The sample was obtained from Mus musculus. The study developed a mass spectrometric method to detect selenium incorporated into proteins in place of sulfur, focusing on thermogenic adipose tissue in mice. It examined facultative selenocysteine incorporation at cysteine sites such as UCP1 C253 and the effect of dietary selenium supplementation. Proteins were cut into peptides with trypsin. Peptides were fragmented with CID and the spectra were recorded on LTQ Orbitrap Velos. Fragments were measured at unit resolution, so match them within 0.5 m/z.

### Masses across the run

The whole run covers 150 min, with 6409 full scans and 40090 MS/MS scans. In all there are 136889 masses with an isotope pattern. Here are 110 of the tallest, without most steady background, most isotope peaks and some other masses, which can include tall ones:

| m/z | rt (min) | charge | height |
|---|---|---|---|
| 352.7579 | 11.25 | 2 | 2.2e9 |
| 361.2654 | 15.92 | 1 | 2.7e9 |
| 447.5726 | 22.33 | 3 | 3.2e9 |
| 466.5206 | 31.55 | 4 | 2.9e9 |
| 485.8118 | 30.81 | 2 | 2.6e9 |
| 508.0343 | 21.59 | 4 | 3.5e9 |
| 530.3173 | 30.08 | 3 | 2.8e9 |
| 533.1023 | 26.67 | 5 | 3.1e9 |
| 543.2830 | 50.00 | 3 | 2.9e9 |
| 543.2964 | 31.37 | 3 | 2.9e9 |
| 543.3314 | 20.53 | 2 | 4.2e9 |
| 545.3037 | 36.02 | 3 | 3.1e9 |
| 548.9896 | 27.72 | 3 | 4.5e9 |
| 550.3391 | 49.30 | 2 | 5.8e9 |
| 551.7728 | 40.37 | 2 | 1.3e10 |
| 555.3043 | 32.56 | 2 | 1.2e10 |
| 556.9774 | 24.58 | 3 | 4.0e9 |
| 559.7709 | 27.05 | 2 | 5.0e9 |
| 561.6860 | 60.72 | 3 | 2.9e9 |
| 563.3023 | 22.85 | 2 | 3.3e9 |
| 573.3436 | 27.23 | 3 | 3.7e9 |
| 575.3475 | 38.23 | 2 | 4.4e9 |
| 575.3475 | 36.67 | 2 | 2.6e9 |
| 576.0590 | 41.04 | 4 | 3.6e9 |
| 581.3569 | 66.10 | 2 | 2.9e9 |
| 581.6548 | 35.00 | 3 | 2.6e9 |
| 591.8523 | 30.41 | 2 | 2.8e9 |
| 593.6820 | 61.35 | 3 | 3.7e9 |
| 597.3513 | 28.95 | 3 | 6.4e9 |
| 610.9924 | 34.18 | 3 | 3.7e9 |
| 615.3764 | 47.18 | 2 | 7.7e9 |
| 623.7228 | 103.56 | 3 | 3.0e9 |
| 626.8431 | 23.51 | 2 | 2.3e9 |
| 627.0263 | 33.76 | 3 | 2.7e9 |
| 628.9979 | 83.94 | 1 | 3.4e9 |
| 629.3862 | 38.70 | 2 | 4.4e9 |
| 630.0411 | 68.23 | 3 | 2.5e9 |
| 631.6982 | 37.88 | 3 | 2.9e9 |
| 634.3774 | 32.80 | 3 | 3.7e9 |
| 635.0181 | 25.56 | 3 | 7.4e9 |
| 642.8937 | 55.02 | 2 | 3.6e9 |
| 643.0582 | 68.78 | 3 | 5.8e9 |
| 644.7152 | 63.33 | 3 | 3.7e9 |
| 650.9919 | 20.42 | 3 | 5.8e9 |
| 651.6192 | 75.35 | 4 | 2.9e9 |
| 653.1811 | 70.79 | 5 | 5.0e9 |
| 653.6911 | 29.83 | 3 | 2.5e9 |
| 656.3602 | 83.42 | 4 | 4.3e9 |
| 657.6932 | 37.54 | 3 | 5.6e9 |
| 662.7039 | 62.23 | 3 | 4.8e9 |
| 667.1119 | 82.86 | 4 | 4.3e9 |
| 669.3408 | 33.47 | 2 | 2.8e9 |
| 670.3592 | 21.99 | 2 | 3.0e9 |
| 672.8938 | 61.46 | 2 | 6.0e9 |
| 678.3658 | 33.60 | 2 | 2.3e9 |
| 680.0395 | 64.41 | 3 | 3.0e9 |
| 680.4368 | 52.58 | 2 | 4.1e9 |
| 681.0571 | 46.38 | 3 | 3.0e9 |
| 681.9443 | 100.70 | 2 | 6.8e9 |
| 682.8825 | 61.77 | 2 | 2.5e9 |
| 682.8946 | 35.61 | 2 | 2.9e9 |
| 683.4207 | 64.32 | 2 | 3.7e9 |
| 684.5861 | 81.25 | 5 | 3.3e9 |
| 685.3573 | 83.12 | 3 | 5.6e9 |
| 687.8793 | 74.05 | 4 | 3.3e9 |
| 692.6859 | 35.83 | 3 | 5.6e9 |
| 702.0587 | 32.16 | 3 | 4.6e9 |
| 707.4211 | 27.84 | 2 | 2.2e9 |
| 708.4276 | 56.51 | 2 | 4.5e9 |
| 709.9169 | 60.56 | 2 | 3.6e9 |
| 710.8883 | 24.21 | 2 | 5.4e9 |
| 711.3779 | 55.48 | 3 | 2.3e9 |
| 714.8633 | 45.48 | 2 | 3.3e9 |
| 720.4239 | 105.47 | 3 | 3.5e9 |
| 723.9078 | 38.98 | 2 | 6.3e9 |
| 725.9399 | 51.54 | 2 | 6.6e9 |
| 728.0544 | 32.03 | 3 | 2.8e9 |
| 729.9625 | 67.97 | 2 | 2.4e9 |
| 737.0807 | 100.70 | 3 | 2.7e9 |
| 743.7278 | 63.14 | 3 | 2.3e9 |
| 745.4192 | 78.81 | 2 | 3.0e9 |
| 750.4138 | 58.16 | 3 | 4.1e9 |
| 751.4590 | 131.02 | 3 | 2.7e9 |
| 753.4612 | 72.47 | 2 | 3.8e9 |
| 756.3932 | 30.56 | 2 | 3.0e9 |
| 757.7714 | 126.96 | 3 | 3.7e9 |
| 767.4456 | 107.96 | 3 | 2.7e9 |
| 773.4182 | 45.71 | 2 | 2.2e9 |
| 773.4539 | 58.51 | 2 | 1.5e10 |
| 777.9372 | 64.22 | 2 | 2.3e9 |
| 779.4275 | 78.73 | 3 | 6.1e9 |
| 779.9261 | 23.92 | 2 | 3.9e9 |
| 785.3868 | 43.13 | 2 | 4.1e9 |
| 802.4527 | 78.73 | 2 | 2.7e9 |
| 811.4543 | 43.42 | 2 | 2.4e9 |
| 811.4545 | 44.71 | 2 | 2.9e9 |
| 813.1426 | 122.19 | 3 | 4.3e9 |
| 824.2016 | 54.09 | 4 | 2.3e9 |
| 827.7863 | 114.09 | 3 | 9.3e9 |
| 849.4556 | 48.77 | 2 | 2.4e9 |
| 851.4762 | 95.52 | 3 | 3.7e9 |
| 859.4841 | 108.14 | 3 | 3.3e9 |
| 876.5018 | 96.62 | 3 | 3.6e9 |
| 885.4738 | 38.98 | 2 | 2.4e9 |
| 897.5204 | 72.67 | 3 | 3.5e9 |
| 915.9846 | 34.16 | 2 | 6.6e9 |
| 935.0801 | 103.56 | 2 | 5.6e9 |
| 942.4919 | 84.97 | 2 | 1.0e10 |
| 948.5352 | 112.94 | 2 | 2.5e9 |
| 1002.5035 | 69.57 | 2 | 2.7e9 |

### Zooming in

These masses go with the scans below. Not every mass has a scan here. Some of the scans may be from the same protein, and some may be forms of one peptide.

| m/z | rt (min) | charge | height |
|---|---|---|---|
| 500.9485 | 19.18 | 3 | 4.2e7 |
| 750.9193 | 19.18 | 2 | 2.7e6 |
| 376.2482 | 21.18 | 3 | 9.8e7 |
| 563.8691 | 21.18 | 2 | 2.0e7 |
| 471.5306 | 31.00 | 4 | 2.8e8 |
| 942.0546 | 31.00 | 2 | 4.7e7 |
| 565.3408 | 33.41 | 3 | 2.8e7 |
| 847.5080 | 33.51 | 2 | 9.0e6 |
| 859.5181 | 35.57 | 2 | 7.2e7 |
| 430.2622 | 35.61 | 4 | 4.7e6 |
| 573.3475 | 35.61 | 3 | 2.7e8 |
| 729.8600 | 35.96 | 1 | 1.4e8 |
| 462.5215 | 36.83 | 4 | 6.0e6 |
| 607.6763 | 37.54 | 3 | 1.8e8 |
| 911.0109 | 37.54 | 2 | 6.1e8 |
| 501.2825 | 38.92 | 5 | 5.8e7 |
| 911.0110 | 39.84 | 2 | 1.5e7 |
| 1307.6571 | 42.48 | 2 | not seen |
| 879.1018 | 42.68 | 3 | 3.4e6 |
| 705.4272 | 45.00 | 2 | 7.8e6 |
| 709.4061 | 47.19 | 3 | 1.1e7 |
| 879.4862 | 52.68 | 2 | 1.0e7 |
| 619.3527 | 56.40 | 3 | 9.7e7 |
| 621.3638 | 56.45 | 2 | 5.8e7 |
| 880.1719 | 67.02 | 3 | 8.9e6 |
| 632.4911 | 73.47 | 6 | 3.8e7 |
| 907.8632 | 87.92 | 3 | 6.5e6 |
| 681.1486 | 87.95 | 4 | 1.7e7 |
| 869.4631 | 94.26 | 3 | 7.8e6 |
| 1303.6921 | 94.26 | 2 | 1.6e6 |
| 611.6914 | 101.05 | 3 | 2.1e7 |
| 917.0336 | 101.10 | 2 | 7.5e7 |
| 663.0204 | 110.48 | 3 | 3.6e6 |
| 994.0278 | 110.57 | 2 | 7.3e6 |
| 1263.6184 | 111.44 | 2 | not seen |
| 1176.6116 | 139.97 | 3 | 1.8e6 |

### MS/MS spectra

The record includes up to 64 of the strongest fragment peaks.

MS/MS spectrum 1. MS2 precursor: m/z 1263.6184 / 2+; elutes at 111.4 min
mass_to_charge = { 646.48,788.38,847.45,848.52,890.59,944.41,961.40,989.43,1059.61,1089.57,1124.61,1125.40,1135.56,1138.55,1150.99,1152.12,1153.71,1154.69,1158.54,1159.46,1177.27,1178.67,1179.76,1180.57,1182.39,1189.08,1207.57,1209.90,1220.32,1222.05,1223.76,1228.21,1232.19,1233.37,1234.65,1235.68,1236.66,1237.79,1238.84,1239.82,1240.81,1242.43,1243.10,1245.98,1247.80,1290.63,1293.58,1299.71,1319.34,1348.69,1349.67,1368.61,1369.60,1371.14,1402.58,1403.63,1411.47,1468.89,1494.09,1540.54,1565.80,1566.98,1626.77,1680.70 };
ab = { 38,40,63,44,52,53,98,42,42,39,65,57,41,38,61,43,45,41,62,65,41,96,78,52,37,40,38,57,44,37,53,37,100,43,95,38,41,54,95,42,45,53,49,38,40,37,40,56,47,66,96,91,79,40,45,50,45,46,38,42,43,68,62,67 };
Peptide matches:
1) (+229.16)-SC(+125.05)ENLSAVMLYNPGLEFER (confidence 90%)
Protein: Kinesin-like protein KIF16B (Kif16b, B1AVY7)
Ion assignments:
y7 847.45
y8 961.40
y9 1124.61
y10 1237.79
y11 1368.61
b4 788.38
b7 1059.61
b8 1158.54
b10 1402.58
b11 1565.80
y7 13C 848.52
y11 13C 1369.60
b10 13C 1403.63

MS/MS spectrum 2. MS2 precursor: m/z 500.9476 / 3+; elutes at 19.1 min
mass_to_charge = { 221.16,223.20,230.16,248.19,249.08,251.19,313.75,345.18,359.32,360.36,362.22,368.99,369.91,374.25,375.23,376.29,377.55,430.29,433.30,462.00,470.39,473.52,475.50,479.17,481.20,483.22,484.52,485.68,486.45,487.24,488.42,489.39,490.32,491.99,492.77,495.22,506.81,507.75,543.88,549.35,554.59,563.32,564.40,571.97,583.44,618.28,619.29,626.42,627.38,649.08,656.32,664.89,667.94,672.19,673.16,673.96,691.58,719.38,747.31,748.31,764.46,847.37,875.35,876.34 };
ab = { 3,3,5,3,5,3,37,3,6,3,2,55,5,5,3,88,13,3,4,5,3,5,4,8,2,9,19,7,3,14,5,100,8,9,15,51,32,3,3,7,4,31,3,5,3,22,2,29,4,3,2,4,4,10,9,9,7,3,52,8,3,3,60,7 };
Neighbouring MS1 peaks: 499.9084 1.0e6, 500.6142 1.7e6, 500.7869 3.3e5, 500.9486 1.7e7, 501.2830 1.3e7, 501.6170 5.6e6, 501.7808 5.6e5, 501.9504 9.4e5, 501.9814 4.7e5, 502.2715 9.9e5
Peptide matches:
1) (+229.16)-EQMEQHLK(+229.16) (confidence 99%)
Protein: Medium-chain acyl-CoA ligase ACSF2, mitochondrial (Acsf2, Q8VCW8)
Ion assignments:
y1 376.29
y2 489.39
y3 626.42
y3^2 313.75
y4^2 377.55
y7^2 571.97
b2 487.24
b3 618.28
b4 747.31
b5 875.35
b6^2 506.81
b7^2 563.32
precursor-H2O^3 495.22
b2 13C 488.42
y2 13C 490.32
b3 13C 619.29
y3 13C 627.38
b4 13C 748.31
b5 13C 876.34

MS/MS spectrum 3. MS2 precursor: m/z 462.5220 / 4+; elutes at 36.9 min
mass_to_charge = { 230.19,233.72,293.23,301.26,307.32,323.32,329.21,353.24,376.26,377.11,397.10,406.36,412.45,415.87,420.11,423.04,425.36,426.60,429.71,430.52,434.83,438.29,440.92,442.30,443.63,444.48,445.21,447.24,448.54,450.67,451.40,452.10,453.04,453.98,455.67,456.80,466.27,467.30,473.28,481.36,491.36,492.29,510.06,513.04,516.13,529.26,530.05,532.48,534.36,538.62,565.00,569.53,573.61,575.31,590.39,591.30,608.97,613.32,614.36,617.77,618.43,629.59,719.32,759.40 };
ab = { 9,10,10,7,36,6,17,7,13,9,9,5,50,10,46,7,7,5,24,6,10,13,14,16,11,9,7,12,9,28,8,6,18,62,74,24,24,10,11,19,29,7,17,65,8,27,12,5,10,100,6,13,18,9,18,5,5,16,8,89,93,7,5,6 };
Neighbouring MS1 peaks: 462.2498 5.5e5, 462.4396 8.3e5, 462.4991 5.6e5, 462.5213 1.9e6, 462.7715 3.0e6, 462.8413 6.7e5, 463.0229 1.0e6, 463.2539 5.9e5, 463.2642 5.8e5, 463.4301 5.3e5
Peptide matches:
1) (+229.16)-VHFPIPHAEVDK(+229.16) (confidence 99%)
Protein: Transforming growth factor beta receptor type 3 (Tgfbr3, O88393)
Ion assignments:
y1 376.26
y2 491.36
y3 590.39
y4 719.32
y7^2 513.04
y8^2 569.53
y9^2 617.77
b1 329.21
b2 466.27
b2^2 233.72
b3 613.32
b3^2 307.32
b7^2 529.26
b8^2 565.00
b9^3 420.11
y2-H2O 473.28
a1 301.26
a2 438.29
b5^2 or y9^3 412.45
b2 13C 467.30
y2 13C 492.29
y3 13C 591.30
b3 13C 614.36

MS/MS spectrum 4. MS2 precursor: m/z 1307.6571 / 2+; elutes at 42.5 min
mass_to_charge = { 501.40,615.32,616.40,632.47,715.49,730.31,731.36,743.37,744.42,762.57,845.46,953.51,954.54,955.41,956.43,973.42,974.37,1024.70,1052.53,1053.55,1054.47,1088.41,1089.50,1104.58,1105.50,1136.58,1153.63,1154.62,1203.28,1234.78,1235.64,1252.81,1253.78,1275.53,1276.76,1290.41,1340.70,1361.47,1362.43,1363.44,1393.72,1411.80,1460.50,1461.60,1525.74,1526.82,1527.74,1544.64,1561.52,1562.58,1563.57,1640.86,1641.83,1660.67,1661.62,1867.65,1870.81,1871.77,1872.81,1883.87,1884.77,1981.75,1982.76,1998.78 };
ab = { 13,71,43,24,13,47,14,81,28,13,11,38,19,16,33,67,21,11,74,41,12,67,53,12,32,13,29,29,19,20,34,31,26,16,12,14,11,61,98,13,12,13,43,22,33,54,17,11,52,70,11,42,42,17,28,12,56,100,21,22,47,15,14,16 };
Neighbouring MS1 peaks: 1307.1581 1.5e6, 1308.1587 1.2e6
Peptide matches:
1) (+229.16)-ALSNQPIVTVSADDQDDTANGPR as its M+1 isotope (confidence 60%)
2) (+229.16)-ALSN(+0.98)QPIVTVSADDQDDTANGPR (confidence 30%)
3) (+229.16)-ALSNQPIVTVSADDQDDTAN(+0.98)GPR (confidence 10%)
Protein: Cadherin-11 (Cdh11, P55288)
Ion assignments under the best match:
y7 730.31
y8 845.46
y9 973.42
y10 1088.41
y13 1361.47
y14 1460.50
y15 1561.52
y16 1660.67
y18 1870.81
b3 501.40
b5 743.37
b7 953.51
b8 1052.53
b9 1153.63
b10 1252.81
b13 1525.74
b14 1640.86
b16 1883.87
y15-NH3 1544.64
b9-NH3 1136.58
b10-H2O 1234.78
b10-NH3 1235.64
b12-NH3 1393.72
b4 or y6 615.32
y19 or b17 1998.78
y7 13C 731.36
b5 13C 744.42
b7 13C 954.54
y9 13C 974.37
b8 13C 1053.55
y10 13C 1089.50
b10 13C 1253.78
y14 13C 1461.60
b14 13C 1641.83

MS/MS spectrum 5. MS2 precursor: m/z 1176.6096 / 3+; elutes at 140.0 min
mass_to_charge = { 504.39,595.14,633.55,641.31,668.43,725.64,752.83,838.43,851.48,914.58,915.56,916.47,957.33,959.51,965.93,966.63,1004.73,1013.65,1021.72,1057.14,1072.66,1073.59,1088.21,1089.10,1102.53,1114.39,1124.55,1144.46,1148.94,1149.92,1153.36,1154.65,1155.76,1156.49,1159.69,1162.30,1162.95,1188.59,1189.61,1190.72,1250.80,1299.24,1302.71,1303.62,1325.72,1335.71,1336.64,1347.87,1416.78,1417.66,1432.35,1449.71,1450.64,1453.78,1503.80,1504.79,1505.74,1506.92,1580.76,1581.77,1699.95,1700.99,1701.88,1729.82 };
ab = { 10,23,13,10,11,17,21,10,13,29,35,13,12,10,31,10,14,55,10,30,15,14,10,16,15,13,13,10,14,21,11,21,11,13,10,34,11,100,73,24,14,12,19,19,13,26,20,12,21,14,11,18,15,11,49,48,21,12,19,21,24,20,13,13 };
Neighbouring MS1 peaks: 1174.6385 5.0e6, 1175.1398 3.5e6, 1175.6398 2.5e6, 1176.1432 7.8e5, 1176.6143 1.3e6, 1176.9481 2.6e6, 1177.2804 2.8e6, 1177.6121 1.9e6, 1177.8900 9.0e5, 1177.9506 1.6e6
Peptide matches:
1) (+229.16)-E(-18.01)LVVVYGTTENSPVTFMNFPEDTLEQK(+229.16) (confidence 25%)
2) (+229.16)-ELVVVYGT(-18.01)TENSPVTFMNFPEDTLEQK(+229.16) (confidence 5%)
Protein: Medium-chain acyl-CoA ligase ACSF2, mitochondrial (Acsf2, Q8VCW8), if the peptide is right
Ion assignments under the best match:
y2 504.39
y8 1188.59
y9 1335.71
y9^2 668.43
y10 1449.71
y11 1580.76
b6 914.58
b8 1072.66
b10 1302.71
b11 1416.78
b12 1503.80
b14 1699.95
b18-H2O^2 1088.21
y8 13C 1189.61
y9 13C 1336.64
b11 13C 1417.66
y10 13C 1450.64
b12 13C 1504.79
y11 13C 1581.77
b14 13C 1700.99

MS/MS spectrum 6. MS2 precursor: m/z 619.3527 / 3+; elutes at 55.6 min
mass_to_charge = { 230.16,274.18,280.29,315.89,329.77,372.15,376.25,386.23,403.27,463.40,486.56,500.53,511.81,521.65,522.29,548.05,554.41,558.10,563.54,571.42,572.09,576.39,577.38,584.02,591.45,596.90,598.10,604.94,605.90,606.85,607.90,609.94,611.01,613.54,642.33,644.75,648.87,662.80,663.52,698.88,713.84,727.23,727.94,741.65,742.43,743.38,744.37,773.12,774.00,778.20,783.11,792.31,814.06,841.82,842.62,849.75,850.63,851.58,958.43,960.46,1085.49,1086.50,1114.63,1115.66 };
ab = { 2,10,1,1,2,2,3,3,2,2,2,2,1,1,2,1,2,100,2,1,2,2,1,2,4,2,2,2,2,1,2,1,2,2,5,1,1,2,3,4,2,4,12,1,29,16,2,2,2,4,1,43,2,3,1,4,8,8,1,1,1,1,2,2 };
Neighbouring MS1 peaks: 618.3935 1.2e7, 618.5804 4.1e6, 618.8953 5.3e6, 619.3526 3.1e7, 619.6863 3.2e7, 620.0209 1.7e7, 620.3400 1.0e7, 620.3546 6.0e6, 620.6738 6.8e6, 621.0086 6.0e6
Peptide matches:
1) (+229.16)-K(+229.16)ALC(+125.05)DPLEEVR (confidence 99%)
Protein: Stalled ribosome sensor GCN1 (Gcn1, E9PVA8)
Ion assignments:
y2 274.18
y3 403.27
y6 742.43
b4^2 500.53
b5 1114.63
b5^2 558.10
b7^2 662.80
b9^2 792.31
b10^2 841.82
precursor-H2O^3 613.54
y6 13C 743.38
b5 13C 1115.66

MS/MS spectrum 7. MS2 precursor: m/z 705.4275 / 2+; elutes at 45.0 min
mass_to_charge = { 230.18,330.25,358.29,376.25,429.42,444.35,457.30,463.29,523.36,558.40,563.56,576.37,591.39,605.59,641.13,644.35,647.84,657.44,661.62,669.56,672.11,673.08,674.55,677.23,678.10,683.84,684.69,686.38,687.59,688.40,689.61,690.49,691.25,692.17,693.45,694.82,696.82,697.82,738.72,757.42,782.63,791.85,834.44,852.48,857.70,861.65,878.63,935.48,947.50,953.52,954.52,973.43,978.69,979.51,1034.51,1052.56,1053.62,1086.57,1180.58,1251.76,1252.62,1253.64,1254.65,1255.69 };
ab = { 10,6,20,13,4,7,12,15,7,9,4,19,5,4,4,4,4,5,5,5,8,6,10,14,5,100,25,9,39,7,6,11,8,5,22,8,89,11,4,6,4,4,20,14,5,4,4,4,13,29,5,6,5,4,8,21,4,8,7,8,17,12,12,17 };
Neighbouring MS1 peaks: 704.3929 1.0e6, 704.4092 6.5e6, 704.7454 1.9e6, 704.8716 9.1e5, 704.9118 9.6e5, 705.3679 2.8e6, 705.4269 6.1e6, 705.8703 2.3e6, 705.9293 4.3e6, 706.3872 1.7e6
Peptide matches:
1) (+229.16)-QVTFEISK(+229.16) (confidence 99%)
Protein: Integrin alpha-11 (Itga11, P61622)
Ion assignments:
y1 376.25
y2 463.29
y3 576.37
y5 852.48
y6 953.52
y7 1052.56
b2 457.30
b5 834.44
b6 947.50
b7 1034.51
y6-H2O 935.48
a1 330.25
a2 429.42
b1 or y1-H2O 358.29
b3 or y3-H2O 558.40
precursor-H2O^2 696.82
y6 13C 954.52
y7 13C 1053.62

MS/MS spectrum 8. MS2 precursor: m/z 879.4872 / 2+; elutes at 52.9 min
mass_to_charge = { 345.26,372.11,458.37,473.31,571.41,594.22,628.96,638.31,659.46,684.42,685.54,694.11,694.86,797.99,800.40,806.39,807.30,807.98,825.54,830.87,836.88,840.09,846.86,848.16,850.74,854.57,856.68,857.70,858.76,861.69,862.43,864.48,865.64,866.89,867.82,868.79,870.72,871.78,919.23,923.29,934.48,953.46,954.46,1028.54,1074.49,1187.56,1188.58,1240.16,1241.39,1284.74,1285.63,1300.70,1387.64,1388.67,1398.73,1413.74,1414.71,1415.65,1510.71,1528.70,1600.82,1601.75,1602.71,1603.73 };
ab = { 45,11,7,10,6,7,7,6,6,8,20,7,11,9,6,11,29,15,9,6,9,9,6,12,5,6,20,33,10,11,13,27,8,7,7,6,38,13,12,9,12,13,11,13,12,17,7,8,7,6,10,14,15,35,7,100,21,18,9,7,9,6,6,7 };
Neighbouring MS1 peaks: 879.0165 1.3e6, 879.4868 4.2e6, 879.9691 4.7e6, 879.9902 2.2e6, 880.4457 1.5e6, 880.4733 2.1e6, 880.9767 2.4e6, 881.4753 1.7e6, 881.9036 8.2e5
Peptide matches:
1) (+229.16)-N(+0.98)ILLTNEQLENAR (confidence 95%)
Protein: Sideroflexin-1 (Sfxn1, Q99JR1)
Ion assignments:
y9 1074.49
y10 1187.56
y10^2 594.22
y11 1300.70
y12 1413.74
b1 345.26
b2 458.37
b3 571.41
b4 684.42
b7 1028.54
b10 1398.73
precursor-H2O^2 870.72
y10 13C 1188.58
y12 13C 1414.71

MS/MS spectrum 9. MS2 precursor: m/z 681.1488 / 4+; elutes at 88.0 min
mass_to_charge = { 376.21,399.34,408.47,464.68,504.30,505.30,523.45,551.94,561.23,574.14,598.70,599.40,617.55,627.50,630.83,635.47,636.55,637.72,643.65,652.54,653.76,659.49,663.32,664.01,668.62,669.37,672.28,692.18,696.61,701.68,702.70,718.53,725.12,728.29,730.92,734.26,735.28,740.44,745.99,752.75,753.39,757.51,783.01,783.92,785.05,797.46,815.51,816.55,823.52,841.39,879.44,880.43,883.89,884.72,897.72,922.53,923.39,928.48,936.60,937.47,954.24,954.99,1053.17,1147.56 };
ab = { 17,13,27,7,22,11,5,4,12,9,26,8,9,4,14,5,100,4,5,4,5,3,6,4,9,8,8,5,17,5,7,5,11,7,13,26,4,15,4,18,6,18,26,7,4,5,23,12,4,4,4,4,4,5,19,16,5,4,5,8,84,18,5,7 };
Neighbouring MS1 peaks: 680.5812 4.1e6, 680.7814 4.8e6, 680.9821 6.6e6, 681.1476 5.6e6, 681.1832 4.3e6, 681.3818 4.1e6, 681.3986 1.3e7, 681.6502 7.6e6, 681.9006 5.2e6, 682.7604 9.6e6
Peptide matches:
1) (+229.16)-FMSHSEFK(+229.16)DLILPTIQK(+229.16) (confidence 99%)
Protein: Stalled ribosome sensor GCN1 (Gcn1, E9PVA8)
Ion assignments:
y1 376.21
y2 504.30
y3 617.55
y4 718.53
y5 815.51
y5^2 408.47
y6 928.48
b10^3 561.23
b11^2 897.72
b11^3 598.70
b12^2 954.24
b12^3 636.55
b14^2 1053.17
b15^3 740.44
y3-H2O 599.40
y5-H2O 797.46
y5 13C 816.55

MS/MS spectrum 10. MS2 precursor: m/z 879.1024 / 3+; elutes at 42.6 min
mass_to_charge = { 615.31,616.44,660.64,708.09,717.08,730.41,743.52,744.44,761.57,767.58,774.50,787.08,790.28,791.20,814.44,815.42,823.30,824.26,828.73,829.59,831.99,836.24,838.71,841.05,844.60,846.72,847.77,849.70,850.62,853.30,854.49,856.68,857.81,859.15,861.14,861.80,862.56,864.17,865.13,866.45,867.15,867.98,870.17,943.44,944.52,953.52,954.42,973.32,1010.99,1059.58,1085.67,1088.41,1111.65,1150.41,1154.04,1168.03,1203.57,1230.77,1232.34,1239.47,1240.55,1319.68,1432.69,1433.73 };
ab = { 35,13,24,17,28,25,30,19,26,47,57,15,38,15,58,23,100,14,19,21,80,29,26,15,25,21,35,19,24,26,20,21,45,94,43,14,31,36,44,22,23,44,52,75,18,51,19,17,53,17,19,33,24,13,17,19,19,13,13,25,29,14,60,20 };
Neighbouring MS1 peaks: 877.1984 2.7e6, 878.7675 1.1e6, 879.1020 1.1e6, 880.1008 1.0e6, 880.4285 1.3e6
Peptide matches: unknown

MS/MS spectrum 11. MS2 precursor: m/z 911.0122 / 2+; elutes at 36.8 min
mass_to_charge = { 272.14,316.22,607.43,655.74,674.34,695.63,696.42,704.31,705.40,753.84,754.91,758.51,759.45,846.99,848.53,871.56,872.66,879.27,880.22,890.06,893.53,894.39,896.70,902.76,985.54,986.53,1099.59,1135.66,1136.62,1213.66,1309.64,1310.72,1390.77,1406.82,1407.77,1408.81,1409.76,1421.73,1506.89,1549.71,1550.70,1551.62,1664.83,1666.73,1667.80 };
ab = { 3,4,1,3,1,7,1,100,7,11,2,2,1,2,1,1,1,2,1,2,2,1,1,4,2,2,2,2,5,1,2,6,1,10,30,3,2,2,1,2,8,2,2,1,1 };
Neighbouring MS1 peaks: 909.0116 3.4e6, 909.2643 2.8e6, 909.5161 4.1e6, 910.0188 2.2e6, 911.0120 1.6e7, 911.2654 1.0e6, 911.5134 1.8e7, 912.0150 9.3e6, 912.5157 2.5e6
Peptide matches:
1) (+42.01)-SGEVPPNINIK(+229.16)EPR (confidence 99%)
Protein: Sideroflexin-1 (Sfxn1, Q99JR1)
Ion assignments:
y2 272.14
y5 871.56
y6 985.54
y9 1309.64
y9^2 655.74
y10 1406.82
y10^2 704.31
y11^2 753.84
b3 316.22

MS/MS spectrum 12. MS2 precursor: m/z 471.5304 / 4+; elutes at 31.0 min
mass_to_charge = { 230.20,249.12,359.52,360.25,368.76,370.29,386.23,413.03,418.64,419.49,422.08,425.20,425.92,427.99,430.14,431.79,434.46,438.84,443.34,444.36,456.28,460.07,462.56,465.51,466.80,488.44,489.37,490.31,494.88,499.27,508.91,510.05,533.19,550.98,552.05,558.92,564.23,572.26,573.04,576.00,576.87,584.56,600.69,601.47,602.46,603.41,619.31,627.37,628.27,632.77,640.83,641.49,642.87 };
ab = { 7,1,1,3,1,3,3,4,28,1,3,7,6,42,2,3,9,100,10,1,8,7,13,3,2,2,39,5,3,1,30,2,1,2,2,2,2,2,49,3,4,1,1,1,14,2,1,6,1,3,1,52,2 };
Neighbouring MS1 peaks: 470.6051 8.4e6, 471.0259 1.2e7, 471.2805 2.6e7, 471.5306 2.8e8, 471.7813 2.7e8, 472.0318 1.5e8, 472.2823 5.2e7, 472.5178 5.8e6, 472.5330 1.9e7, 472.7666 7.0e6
Peptide matches:
1) (+229.16)-LREQMEQHLK(+229.16)L (confidence 99%)
Protein: Medium-chain acyl-CoA ligase ACSF2, mitochondrial (Acsf2, Q8VCW8)
Ion assignments:
y2 489.37
y3 602.46
y5^2 434.46
y9^3 462.56
b6^2 508.91
b7^2 573.04
b8^2 641.49
b8^3 427.99
y2 13C 490.31
y3 13C 603.41

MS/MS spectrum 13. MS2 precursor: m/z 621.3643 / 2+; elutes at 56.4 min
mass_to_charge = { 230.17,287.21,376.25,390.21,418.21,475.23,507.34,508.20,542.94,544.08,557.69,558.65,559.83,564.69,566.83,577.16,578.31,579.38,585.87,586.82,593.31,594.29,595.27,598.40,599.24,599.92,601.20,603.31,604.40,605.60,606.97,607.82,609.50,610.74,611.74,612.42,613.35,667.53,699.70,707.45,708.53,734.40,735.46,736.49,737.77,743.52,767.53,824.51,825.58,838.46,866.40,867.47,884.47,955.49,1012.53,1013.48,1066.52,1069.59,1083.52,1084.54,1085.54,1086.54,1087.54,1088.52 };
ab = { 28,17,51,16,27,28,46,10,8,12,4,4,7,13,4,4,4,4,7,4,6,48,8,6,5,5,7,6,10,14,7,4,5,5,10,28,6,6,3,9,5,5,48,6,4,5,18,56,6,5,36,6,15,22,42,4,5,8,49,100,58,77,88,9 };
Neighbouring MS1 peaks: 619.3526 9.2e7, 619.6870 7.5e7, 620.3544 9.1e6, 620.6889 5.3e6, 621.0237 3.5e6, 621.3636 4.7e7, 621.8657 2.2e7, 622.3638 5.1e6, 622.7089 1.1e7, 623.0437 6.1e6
Peptide matches:
1) (+229.16)-GMGFLMK(+229.16) (confidence 95%)
Protein: Stalled ribosome sensor GCN1 (Gcn1, E9PVA8)
Ion assignments:
y1 376.25
y2 507.34
y4 767.53
y5 824.51
y6 955.49
b1 287.21
b2 418.21
b3 475.23
b5 735.46
b6 866.40
y3-NH3 603.31
b4-H2O 604.40
a2 390.21
a5 707.45
a6 838.46
precursor-H2O^2 612.42
y2 13C 508.20
b5 13C 736.49
y5 13C 825.58
b6 13C 867.47

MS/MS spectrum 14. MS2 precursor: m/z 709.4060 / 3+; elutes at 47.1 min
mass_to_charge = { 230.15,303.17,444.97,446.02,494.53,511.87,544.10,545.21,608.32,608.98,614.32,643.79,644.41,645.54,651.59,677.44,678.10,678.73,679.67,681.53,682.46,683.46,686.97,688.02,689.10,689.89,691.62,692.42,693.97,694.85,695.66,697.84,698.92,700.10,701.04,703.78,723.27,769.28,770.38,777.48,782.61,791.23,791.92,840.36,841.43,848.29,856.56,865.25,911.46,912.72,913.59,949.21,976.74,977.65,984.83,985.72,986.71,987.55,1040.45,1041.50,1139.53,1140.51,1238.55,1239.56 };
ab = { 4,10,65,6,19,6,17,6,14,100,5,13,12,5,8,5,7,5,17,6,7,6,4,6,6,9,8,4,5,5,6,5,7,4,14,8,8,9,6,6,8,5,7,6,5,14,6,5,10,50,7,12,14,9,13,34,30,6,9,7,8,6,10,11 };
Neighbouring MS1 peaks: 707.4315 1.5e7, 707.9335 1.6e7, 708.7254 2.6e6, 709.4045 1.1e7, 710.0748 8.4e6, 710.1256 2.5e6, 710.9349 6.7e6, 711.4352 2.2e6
Peptide matches:
1) (+229.16)-SVK(+229.16)DVVEAASHIEQR (confidence 99%)
Protein: Integrin alpha-11 (Itga11, P61622)
Ion assignments:
y2 303.17
y5 682.46
y6 769.28
y7 840.36
y8 911.46
y9 1040.45
y10 1139.53
y11 1238.55
y12^2 677.44
b4^2 444.97
b5^2 494.53
b6^2 544.10
b7^2 608.32
b8^2 643.79
b9^2 679.67
b10^2 723.27
b12^2 848.29
b13^2 912.72
b14^2 976.74
y6 13C 770.38
y9 13C 1041.50
y10 13C 1140.51

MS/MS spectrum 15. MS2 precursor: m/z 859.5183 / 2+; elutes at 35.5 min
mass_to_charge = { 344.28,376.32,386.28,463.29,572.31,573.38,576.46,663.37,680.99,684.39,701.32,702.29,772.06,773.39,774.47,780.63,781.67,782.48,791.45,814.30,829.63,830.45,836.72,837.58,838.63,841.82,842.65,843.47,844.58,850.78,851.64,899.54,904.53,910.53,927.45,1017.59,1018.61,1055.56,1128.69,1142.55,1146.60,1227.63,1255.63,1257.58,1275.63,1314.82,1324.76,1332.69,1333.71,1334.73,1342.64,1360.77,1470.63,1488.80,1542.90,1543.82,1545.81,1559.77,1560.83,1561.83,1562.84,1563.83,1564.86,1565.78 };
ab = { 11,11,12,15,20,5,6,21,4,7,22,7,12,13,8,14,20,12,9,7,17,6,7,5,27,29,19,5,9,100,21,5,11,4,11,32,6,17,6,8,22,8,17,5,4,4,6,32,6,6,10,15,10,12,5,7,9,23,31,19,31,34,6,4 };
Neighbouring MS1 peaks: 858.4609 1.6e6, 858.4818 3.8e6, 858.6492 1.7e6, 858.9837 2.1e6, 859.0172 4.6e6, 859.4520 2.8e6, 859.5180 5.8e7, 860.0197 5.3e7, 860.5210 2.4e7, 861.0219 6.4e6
Peptide matches:
1) (+229.16)-RGEELLQSLSK(+229.16) (confidence 99%)
Protein: Stalled ribosome sensor GCN1 (Gcn1, E9PVA8)
Ion assignments:
y1 376.32
y2 463.29
y3 576.46
y4 663.37
y5 791.45
y6 904.53
y7 1017.59
y8 1146.60
y9 1275.63
y10 1332.69
b1 386.28
b3 572.31
b4 701.32
b5 814.30
b6 927.45
b7 1055.56
b8 1142.55
b9 1255.63
b10 1342.64
y5-H2O 773.39
y8-H2O 1128.69
y9-H2O 1257.58
b4-NH3 684.39
b6-NH3 910.53
b10-H2O 1324.76
a6 899.54
a9 1227.63
precursor-H2O^2 850.78
b3 13C 573.38
b4 13C 702.29
y5-H2O 13C 774.47
y7 13C 1018.61
y10 13C 1333.71

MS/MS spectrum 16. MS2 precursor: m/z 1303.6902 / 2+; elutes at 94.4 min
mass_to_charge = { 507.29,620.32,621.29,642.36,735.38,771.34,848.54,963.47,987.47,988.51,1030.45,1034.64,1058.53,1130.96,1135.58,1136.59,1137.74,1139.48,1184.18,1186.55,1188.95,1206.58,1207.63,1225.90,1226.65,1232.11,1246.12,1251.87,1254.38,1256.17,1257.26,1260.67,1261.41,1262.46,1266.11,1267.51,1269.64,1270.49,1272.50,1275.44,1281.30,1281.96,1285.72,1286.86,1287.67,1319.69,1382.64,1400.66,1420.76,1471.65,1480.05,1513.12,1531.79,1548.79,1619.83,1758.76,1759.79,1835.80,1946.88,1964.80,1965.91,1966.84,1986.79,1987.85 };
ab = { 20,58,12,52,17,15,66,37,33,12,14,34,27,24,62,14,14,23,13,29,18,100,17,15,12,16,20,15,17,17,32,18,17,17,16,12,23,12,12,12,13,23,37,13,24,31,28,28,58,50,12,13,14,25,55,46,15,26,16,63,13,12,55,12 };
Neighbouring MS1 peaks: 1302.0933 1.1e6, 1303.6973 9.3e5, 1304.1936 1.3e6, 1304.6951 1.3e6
Peptide matches:
1) (+229.16)-VPTDESEAQTLATADLDLMK(+229.16) (confidence 99%)
Protein: Anion exchange protein 2 (Slc4a2, P13808)
Ion assignments:
y2 507.29
y3 620.32
y4 735.38
y5 848.54
y6 963.47
y7 1034.64
y8 1135.58
y9 1206.58
y10 1319.69
y11 1420.76
y12 1548.79
y13 1619.83
y15 1835.80
y16 1964.80
y19^2 1139.48
b4 642.36
b5 771.34
b7 987.47
b8 1058.53
b9 1186.55
b10 1287.67
b11 1400.66
b12 1471.65
b15 1758.76
b17 1986.79
y12-NH3 1531.79
y16-H2O 1946.88
b10-H2O 1269.64
b11-H2O 1382.64
a8 1030.45
y3 13C 621.29
b7 13C 988.51
y8 13C 1136.59
y9 13C 1207.63
b10-H2O 13C 1270.49
b15 13C 1759.79
y16 13C 1965.91
b17 13C 1987.85

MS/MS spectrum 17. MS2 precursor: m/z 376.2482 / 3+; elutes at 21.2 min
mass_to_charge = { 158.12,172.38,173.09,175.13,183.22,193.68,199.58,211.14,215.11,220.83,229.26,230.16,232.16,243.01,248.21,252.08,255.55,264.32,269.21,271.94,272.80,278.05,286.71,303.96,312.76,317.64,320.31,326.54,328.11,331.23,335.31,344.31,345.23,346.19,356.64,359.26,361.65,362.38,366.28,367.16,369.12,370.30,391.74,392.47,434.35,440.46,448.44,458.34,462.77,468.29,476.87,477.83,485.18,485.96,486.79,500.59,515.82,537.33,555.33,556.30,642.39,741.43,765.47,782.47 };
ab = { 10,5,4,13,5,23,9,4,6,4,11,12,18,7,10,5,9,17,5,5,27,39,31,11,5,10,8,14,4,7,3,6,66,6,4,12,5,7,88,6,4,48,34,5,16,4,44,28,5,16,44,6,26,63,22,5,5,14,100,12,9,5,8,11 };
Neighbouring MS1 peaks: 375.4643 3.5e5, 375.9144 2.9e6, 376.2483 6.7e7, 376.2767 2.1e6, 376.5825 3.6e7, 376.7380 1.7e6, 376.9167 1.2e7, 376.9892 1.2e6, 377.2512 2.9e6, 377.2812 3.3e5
Peptide matches:
1) (+229.16)-RVSPLIGR (confidence 99%)
Protein: Sideroflexin-1 (Sfxn1, Q99JR1)
Ion assignments:
y1 175.13
y2 232.16
y3 345.23
y3^2 173.09
y4 458.34
y5 555.33
y5^2 278.05
y6 642.39
y7 741.43
b1^2 193.68
b3^2 286.71
b4^2 335.31
b5 782.47
b5^2 391.74
b6^2 448.44
b7^2 476.87
y1-NH3 158.12
y2-NH3 215.11
b5-NH3 765.47
precursor-H2O^3 370.30
y5 13C 556.30

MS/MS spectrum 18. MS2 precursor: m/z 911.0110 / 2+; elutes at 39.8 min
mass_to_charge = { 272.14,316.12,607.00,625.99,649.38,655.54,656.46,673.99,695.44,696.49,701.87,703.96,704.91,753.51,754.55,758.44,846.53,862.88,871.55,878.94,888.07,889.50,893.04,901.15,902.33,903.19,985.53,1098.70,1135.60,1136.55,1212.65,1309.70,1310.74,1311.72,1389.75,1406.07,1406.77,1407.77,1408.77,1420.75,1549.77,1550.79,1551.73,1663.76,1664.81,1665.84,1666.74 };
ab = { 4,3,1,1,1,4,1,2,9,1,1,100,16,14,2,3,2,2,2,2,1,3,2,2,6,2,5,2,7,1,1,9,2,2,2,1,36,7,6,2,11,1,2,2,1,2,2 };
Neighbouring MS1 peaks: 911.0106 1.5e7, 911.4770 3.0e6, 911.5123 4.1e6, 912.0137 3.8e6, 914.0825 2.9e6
Same precursor as scan 11, but 3 min later. The peaks in common include that scan's y2, y5, y6, y9, y9^2, y10, y10^2 and y11^2.
Peptide matches:
1) (+42.01)-SGEVPPNINIK(+229.16)EPR (confidence 99%)
Protein: Sideroflexin-1 (Sfxn1, Q99JR1)
Ion assignments:
y2 272.14
y4 758.44
y5 871.55
y6 985.53
y7 1098.70
y9 1309.70
y9^2 655.54
y10 1406.77
y10^2 703.96
y11^2 753.51
y13^2 846.53
b3 316.12
b11 1420.75
b12 1549.77
y9 13C 1310.74
y10 13C 1407.77
b12 13C 1550.79

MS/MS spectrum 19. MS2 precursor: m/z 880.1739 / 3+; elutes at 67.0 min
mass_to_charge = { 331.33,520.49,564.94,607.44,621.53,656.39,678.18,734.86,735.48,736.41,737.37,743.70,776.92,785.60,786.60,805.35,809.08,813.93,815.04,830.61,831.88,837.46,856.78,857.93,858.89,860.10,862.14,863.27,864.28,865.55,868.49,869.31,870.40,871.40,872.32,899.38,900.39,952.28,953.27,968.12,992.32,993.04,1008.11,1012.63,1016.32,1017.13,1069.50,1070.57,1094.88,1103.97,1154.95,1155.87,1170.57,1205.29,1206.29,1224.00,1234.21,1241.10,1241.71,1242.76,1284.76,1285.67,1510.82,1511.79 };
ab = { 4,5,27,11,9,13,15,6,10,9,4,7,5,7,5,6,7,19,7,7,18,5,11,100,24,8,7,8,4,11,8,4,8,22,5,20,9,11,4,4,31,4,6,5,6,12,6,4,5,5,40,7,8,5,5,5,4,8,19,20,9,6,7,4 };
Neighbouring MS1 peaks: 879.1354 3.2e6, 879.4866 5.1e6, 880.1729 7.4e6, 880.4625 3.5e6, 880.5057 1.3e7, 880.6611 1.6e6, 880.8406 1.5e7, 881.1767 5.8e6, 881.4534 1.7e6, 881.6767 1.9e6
Peptide matches:
1) (+229.16)-TPLDK(+229.16)DLINTGIYESSGK(+229.16) (confidence 99%)
Protein: E3 ubiquitin-protein ligase HERC2 (Herc2, Q4U2R1)
Ion assignments:
y3 520.49
y4 607.44
y6 899.38
y7 1012.63
y8 1069.50
y9 1170.57
y10 1284.76
y12 1510.82
y14^2 992.32
y17^2 1154.95
b1 331.33
b4 656.39
b6^2 564.94
b7 1241.71
b7^2 621.53
b8^2 678.18
b9^2 734.86
b10^2 785.60
b13^2 952.28
b11^2 or y13^2 813.93
y6 13C 900.39
y8 13C 1070.57
y10 13C 1285.67
y12 13C 1511.79

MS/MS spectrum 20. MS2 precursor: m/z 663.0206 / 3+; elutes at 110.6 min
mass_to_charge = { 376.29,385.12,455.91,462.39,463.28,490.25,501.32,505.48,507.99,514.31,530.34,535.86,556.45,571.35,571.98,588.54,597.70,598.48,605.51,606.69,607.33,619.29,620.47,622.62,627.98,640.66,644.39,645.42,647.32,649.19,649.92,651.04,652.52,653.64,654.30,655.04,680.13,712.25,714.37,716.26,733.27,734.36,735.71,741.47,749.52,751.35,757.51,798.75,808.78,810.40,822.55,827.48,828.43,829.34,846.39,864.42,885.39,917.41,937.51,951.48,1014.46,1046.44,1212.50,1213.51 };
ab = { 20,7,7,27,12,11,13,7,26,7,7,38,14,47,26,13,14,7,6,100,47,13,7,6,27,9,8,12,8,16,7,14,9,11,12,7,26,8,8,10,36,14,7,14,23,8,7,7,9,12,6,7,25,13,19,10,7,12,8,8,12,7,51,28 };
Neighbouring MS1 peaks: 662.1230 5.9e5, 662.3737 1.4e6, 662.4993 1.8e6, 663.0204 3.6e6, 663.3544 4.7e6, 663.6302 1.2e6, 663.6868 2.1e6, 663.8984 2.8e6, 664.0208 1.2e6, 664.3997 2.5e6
Peptide matches:
1) (+229.16)-ILDVASLEALNEC(+125.05)SR (confidence 99%)
Protein: Stalled ribosome sensor GCN1 (Gcn1, E9PVA8)
Ion assignments:
y3 490.25
y4 619.29
y5 733.27
y6 846.39
y7 917.41
y8 1046.44
b5 741.47
b8^2 535.86
b10^2 627.98
b12^2 749.52
y5-NH3 716.26
y13-H2O^2 757.51
b6-H2O 810.40
b7-H2O^2 462.39
b3 or b9^2 571.35
b6 or y6-H2O 828.43
y5 13C 734.36

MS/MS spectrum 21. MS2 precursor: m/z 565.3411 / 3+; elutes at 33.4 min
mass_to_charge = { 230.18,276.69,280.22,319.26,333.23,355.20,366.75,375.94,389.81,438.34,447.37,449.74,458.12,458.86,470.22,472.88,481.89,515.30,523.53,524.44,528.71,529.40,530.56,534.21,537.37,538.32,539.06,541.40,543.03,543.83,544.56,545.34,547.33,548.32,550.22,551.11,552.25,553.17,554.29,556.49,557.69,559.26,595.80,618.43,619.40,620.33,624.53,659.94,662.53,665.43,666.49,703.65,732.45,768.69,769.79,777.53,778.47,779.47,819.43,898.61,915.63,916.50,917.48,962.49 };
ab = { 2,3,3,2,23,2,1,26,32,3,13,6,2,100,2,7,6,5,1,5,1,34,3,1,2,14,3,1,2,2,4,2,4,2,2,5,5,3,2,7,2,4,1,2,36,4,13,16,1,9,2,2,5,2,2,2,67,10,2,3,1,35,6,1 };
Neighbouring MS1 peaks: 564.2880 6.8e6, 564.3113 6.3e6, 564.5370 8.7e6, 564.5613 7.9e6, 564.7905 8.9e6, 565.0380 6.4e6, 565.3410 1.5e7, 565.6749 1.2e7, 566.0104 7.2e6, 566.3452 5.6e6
Peptide matches:
1) (+229.16)-HGQLIPSLGDAK(+229.16) (confidence 99%)
Protein: Complex I assembly factor TMEM126B, mitochondrial (Tmem126b, Q9D1R1)
Ion assignments:
y2 447.37
y4 619.40
y5 732.45
y6 819.43
y7 916.50
y7^2 458.86
y8^2 515.30
b3 552.25
b3^2 276.69
b4 665.43
b4^2 333.23
b5 778.47
b5^2 389.81
b6^2 438.34
b7^2 481.89
b8^2 538.32
b10^2 624.53
b11^2 659.94
b8-H2O^2 529.40
y4 13C 620.33
b4 13C 666.49
b5 13C 779.47
y7 13C 917.48

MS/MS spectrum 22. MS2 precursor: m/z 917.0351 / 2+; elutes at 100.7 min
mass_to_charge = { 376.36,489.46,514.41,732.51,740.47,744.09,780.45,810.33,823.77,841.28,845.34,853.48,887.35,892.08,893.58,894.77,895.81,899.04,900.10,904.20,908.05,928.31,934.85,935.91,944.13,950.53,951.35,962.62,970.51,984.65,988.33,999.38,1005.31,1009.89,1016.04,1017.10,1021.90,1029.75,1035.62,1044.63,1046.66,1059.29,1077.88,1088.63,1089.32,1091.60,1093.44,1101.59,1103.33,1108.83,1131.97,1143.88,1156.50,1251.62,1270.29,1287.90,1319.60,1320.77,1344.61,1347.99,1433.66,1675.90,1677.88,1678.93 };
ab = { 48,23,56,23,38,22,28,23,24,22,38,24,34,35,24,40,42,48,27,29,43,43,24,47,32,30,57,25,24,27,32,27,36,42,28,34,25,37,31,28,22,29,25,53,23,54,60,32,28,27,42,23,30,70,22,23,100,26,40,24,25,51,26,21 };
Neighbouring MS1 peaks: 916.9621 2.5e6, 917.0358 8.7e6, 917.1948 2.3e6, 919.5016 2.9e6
Peptide matches:
1) (+229.16)-GINPETFLNEIK(+229.16) (confidence 99%)
Protein: Integrin alpha-11 (Itga11, P61622)
Ion assignments:
y1 376.36
y2 489.46
y4 732.51
y5 845.34
y7 1093.44
y9 1319.60
y10 1433.66
b3 514.41
b5 740.47
b6 841.28
b7 988.33
b8 1101.59
b10 1344.61
b7-H2O 970.51
precursor-H2O^2 908.05
y9 13C 1320.77

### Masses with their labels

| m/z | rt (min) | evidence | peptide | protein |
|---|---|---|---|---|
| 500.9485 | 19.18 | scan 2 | (+229.16)-EQMEQHLK(+229.16) | Acsf2 |
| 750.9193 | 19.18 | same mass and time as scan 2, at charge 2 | (+229.16)-EQMEQHLK(+229.16) | Acsf2 |
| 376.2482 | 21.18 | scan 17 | (+229.16)-RVSPLIGR | Sfxn1 |
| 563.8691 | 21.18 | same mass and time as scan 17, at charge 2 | (+229.16)-RVSPLIGR | Sfxn1 |
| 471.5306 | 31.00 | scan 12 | (+229.16)-LREQMEQHLK(+229.16)L | Acsf2 |
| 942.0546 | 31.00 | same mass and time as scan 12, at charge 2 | (+229.16)-LREQMEQHLK(+229.16)L | Acsf2 |
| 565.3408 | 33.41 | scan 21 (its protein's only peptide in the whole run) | (+229.16)-HGQLIPSLGDAK(+229.16) | Tmem126b (rests on one peptide) |
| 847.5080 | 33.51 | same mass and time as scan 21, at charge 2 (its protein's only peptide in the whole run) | (+229.16)-HGQLIPSLGDAK(+229.16) | Tmem126b (rests on one peptide) |
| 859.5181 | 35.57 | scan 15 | (+229.16)-RGEELLQSLSK(+229.16) | Gcn1 |
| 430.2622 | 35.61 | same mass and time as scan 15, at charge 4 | (+229.16)-RGEELLQSLSK(+229.16) | Gcn1 |
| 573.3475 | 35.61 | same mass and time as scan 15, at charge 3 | (+229.16)-RGEELLQSLSK(+229.16) | Gcn1 |
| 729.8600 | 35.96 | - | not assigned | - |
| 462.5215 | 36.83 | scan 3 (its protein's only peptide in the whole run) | (+229.16)-VHFPIPHAEVDK(+229.16) | Tgfbr3 (rests on one peptide) |
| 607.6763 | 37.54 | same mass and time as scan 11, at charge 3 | (+42.01)-SGEVPPNINIK(+229.16)EPR | Sfxn1 |
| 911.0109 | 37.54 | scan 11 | (+42.01)-SGEVPPNINIK(+229.16)EPR | Sfxn1 |
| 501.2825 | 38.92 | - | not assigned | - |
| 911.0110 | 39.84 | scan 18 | (+42.01)-SGEVPPNINIK(+229.16)EPR | Sfxn1 |
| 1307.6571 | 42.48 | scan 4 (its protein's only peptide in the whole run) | (+229.16)-ALSNQPIVTVSADDQDDTANGPR as its M+1 isotope (uncertain) | Cdh11 (rests on one peptide) |
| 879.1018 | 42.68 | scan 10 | not assigned | - |
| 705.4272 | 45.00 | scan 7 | (+229.16)-QVTFEISK(+229.16) | Itga11 |
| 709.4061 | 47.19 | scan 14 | (+229.16)-SVK(+229.16)DVVEAASHIEQR | Itga11 |
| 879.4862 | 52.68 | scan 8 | (+229.16)-N(+0.98)ILLTNEQLENAR | Sfxn1 |
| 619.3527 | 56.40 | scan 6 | (+229.16)-K(+229.16)ALC(+125.05)DPLEEVR | Gcn1 |
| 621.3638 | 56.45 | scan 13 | (+229.16)-GMGFLMK(+229.16) | Gcn1 |
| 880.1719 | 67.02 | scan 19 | (+229.16)-TPLDK(+229.16)DLINTGIYESSGK(+229.16) | Herc2 |
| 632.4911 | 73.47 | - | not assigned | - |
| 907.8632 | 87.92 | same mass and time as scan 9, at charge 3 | (+229.16)-FMSHSEFK(+229.16)DLILPTIQK(+229.16) | Gcn1 |
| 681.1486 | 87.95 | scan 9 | (+229.16)-FMSHSEFK(+229.16)DLILPTIQK(+229.16) | Gcn1 |
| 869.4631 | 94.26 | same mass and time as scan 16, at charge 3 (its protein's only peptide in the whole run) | (+229.16)-VPTDESEAQTLATADLDLMK(+229.16) | Slc4a2 (rests on one peptide) |
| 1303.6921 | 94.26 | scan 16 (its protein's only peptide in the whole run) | (+229.16)-VPTDESEAQTLATADLDLMK(+229.16) | Slc4a2 (rests on one peptide) |
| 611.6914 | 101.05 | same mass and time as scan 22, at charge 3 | (+229.16)-GINPETFLNEIK(+229.16) | Itga11 |
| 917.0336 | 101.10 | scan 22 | (+229.16)-GINPETFLNEIK(+229.16) | Itga11 |
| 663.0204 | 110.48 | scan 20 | (+229.16)-ILDVASLEALNEC(+125.05)SR | Gcn1 |
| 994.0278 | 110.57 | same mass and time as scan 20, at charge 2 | (+229.16)-ILDVASLEALNEC(+125.05)SR | Gcn1 |
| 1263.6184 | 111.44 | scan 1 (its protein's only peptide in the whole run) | (+229.16)-SC(+125.05)ENLSAVMLYNPGLEFER | Kif16b (rests on one peptide) |
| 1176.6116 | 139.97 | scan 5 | (+229.16)-E(-18.01)LVVVYGTTENSPVTFMNFPEDTLEQK(+229.16) (only a guess) | Acsf2, if the peptide is right |

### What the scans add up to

- Scans 2 and 12: 2 peptides of Medium-chain acyl-CoA ligase ACSF2, mitochondrial (Acsf2, Q8VCW8). These scans cover residues 605-615 of its 615 residues. Scan 5 may belong here too.
- Scans 6, 9, 13, 15 and 20: 5 peptides of Stalled ribosome sensor GCN1 (Gcn1, E9PVA8). These scans cover residues 252-268, 2012-2022, 2531-2537 and 2624-2649 of its 2671 residues.
- Scans 7, 14 and 22: 3 peptides of Integrin alpha-11 (Itga11, P61622). These scans cover residues 221-235, 307-318 and 1127-1134 of its 1188 residues.
- Scans 8, 11, 17 and 18: 3 peptides of Sideroflexin-1 (Sfxn1, Q99JR1). These scans cover residues 2-15, 36-48 and 171-178 of its 322 residues.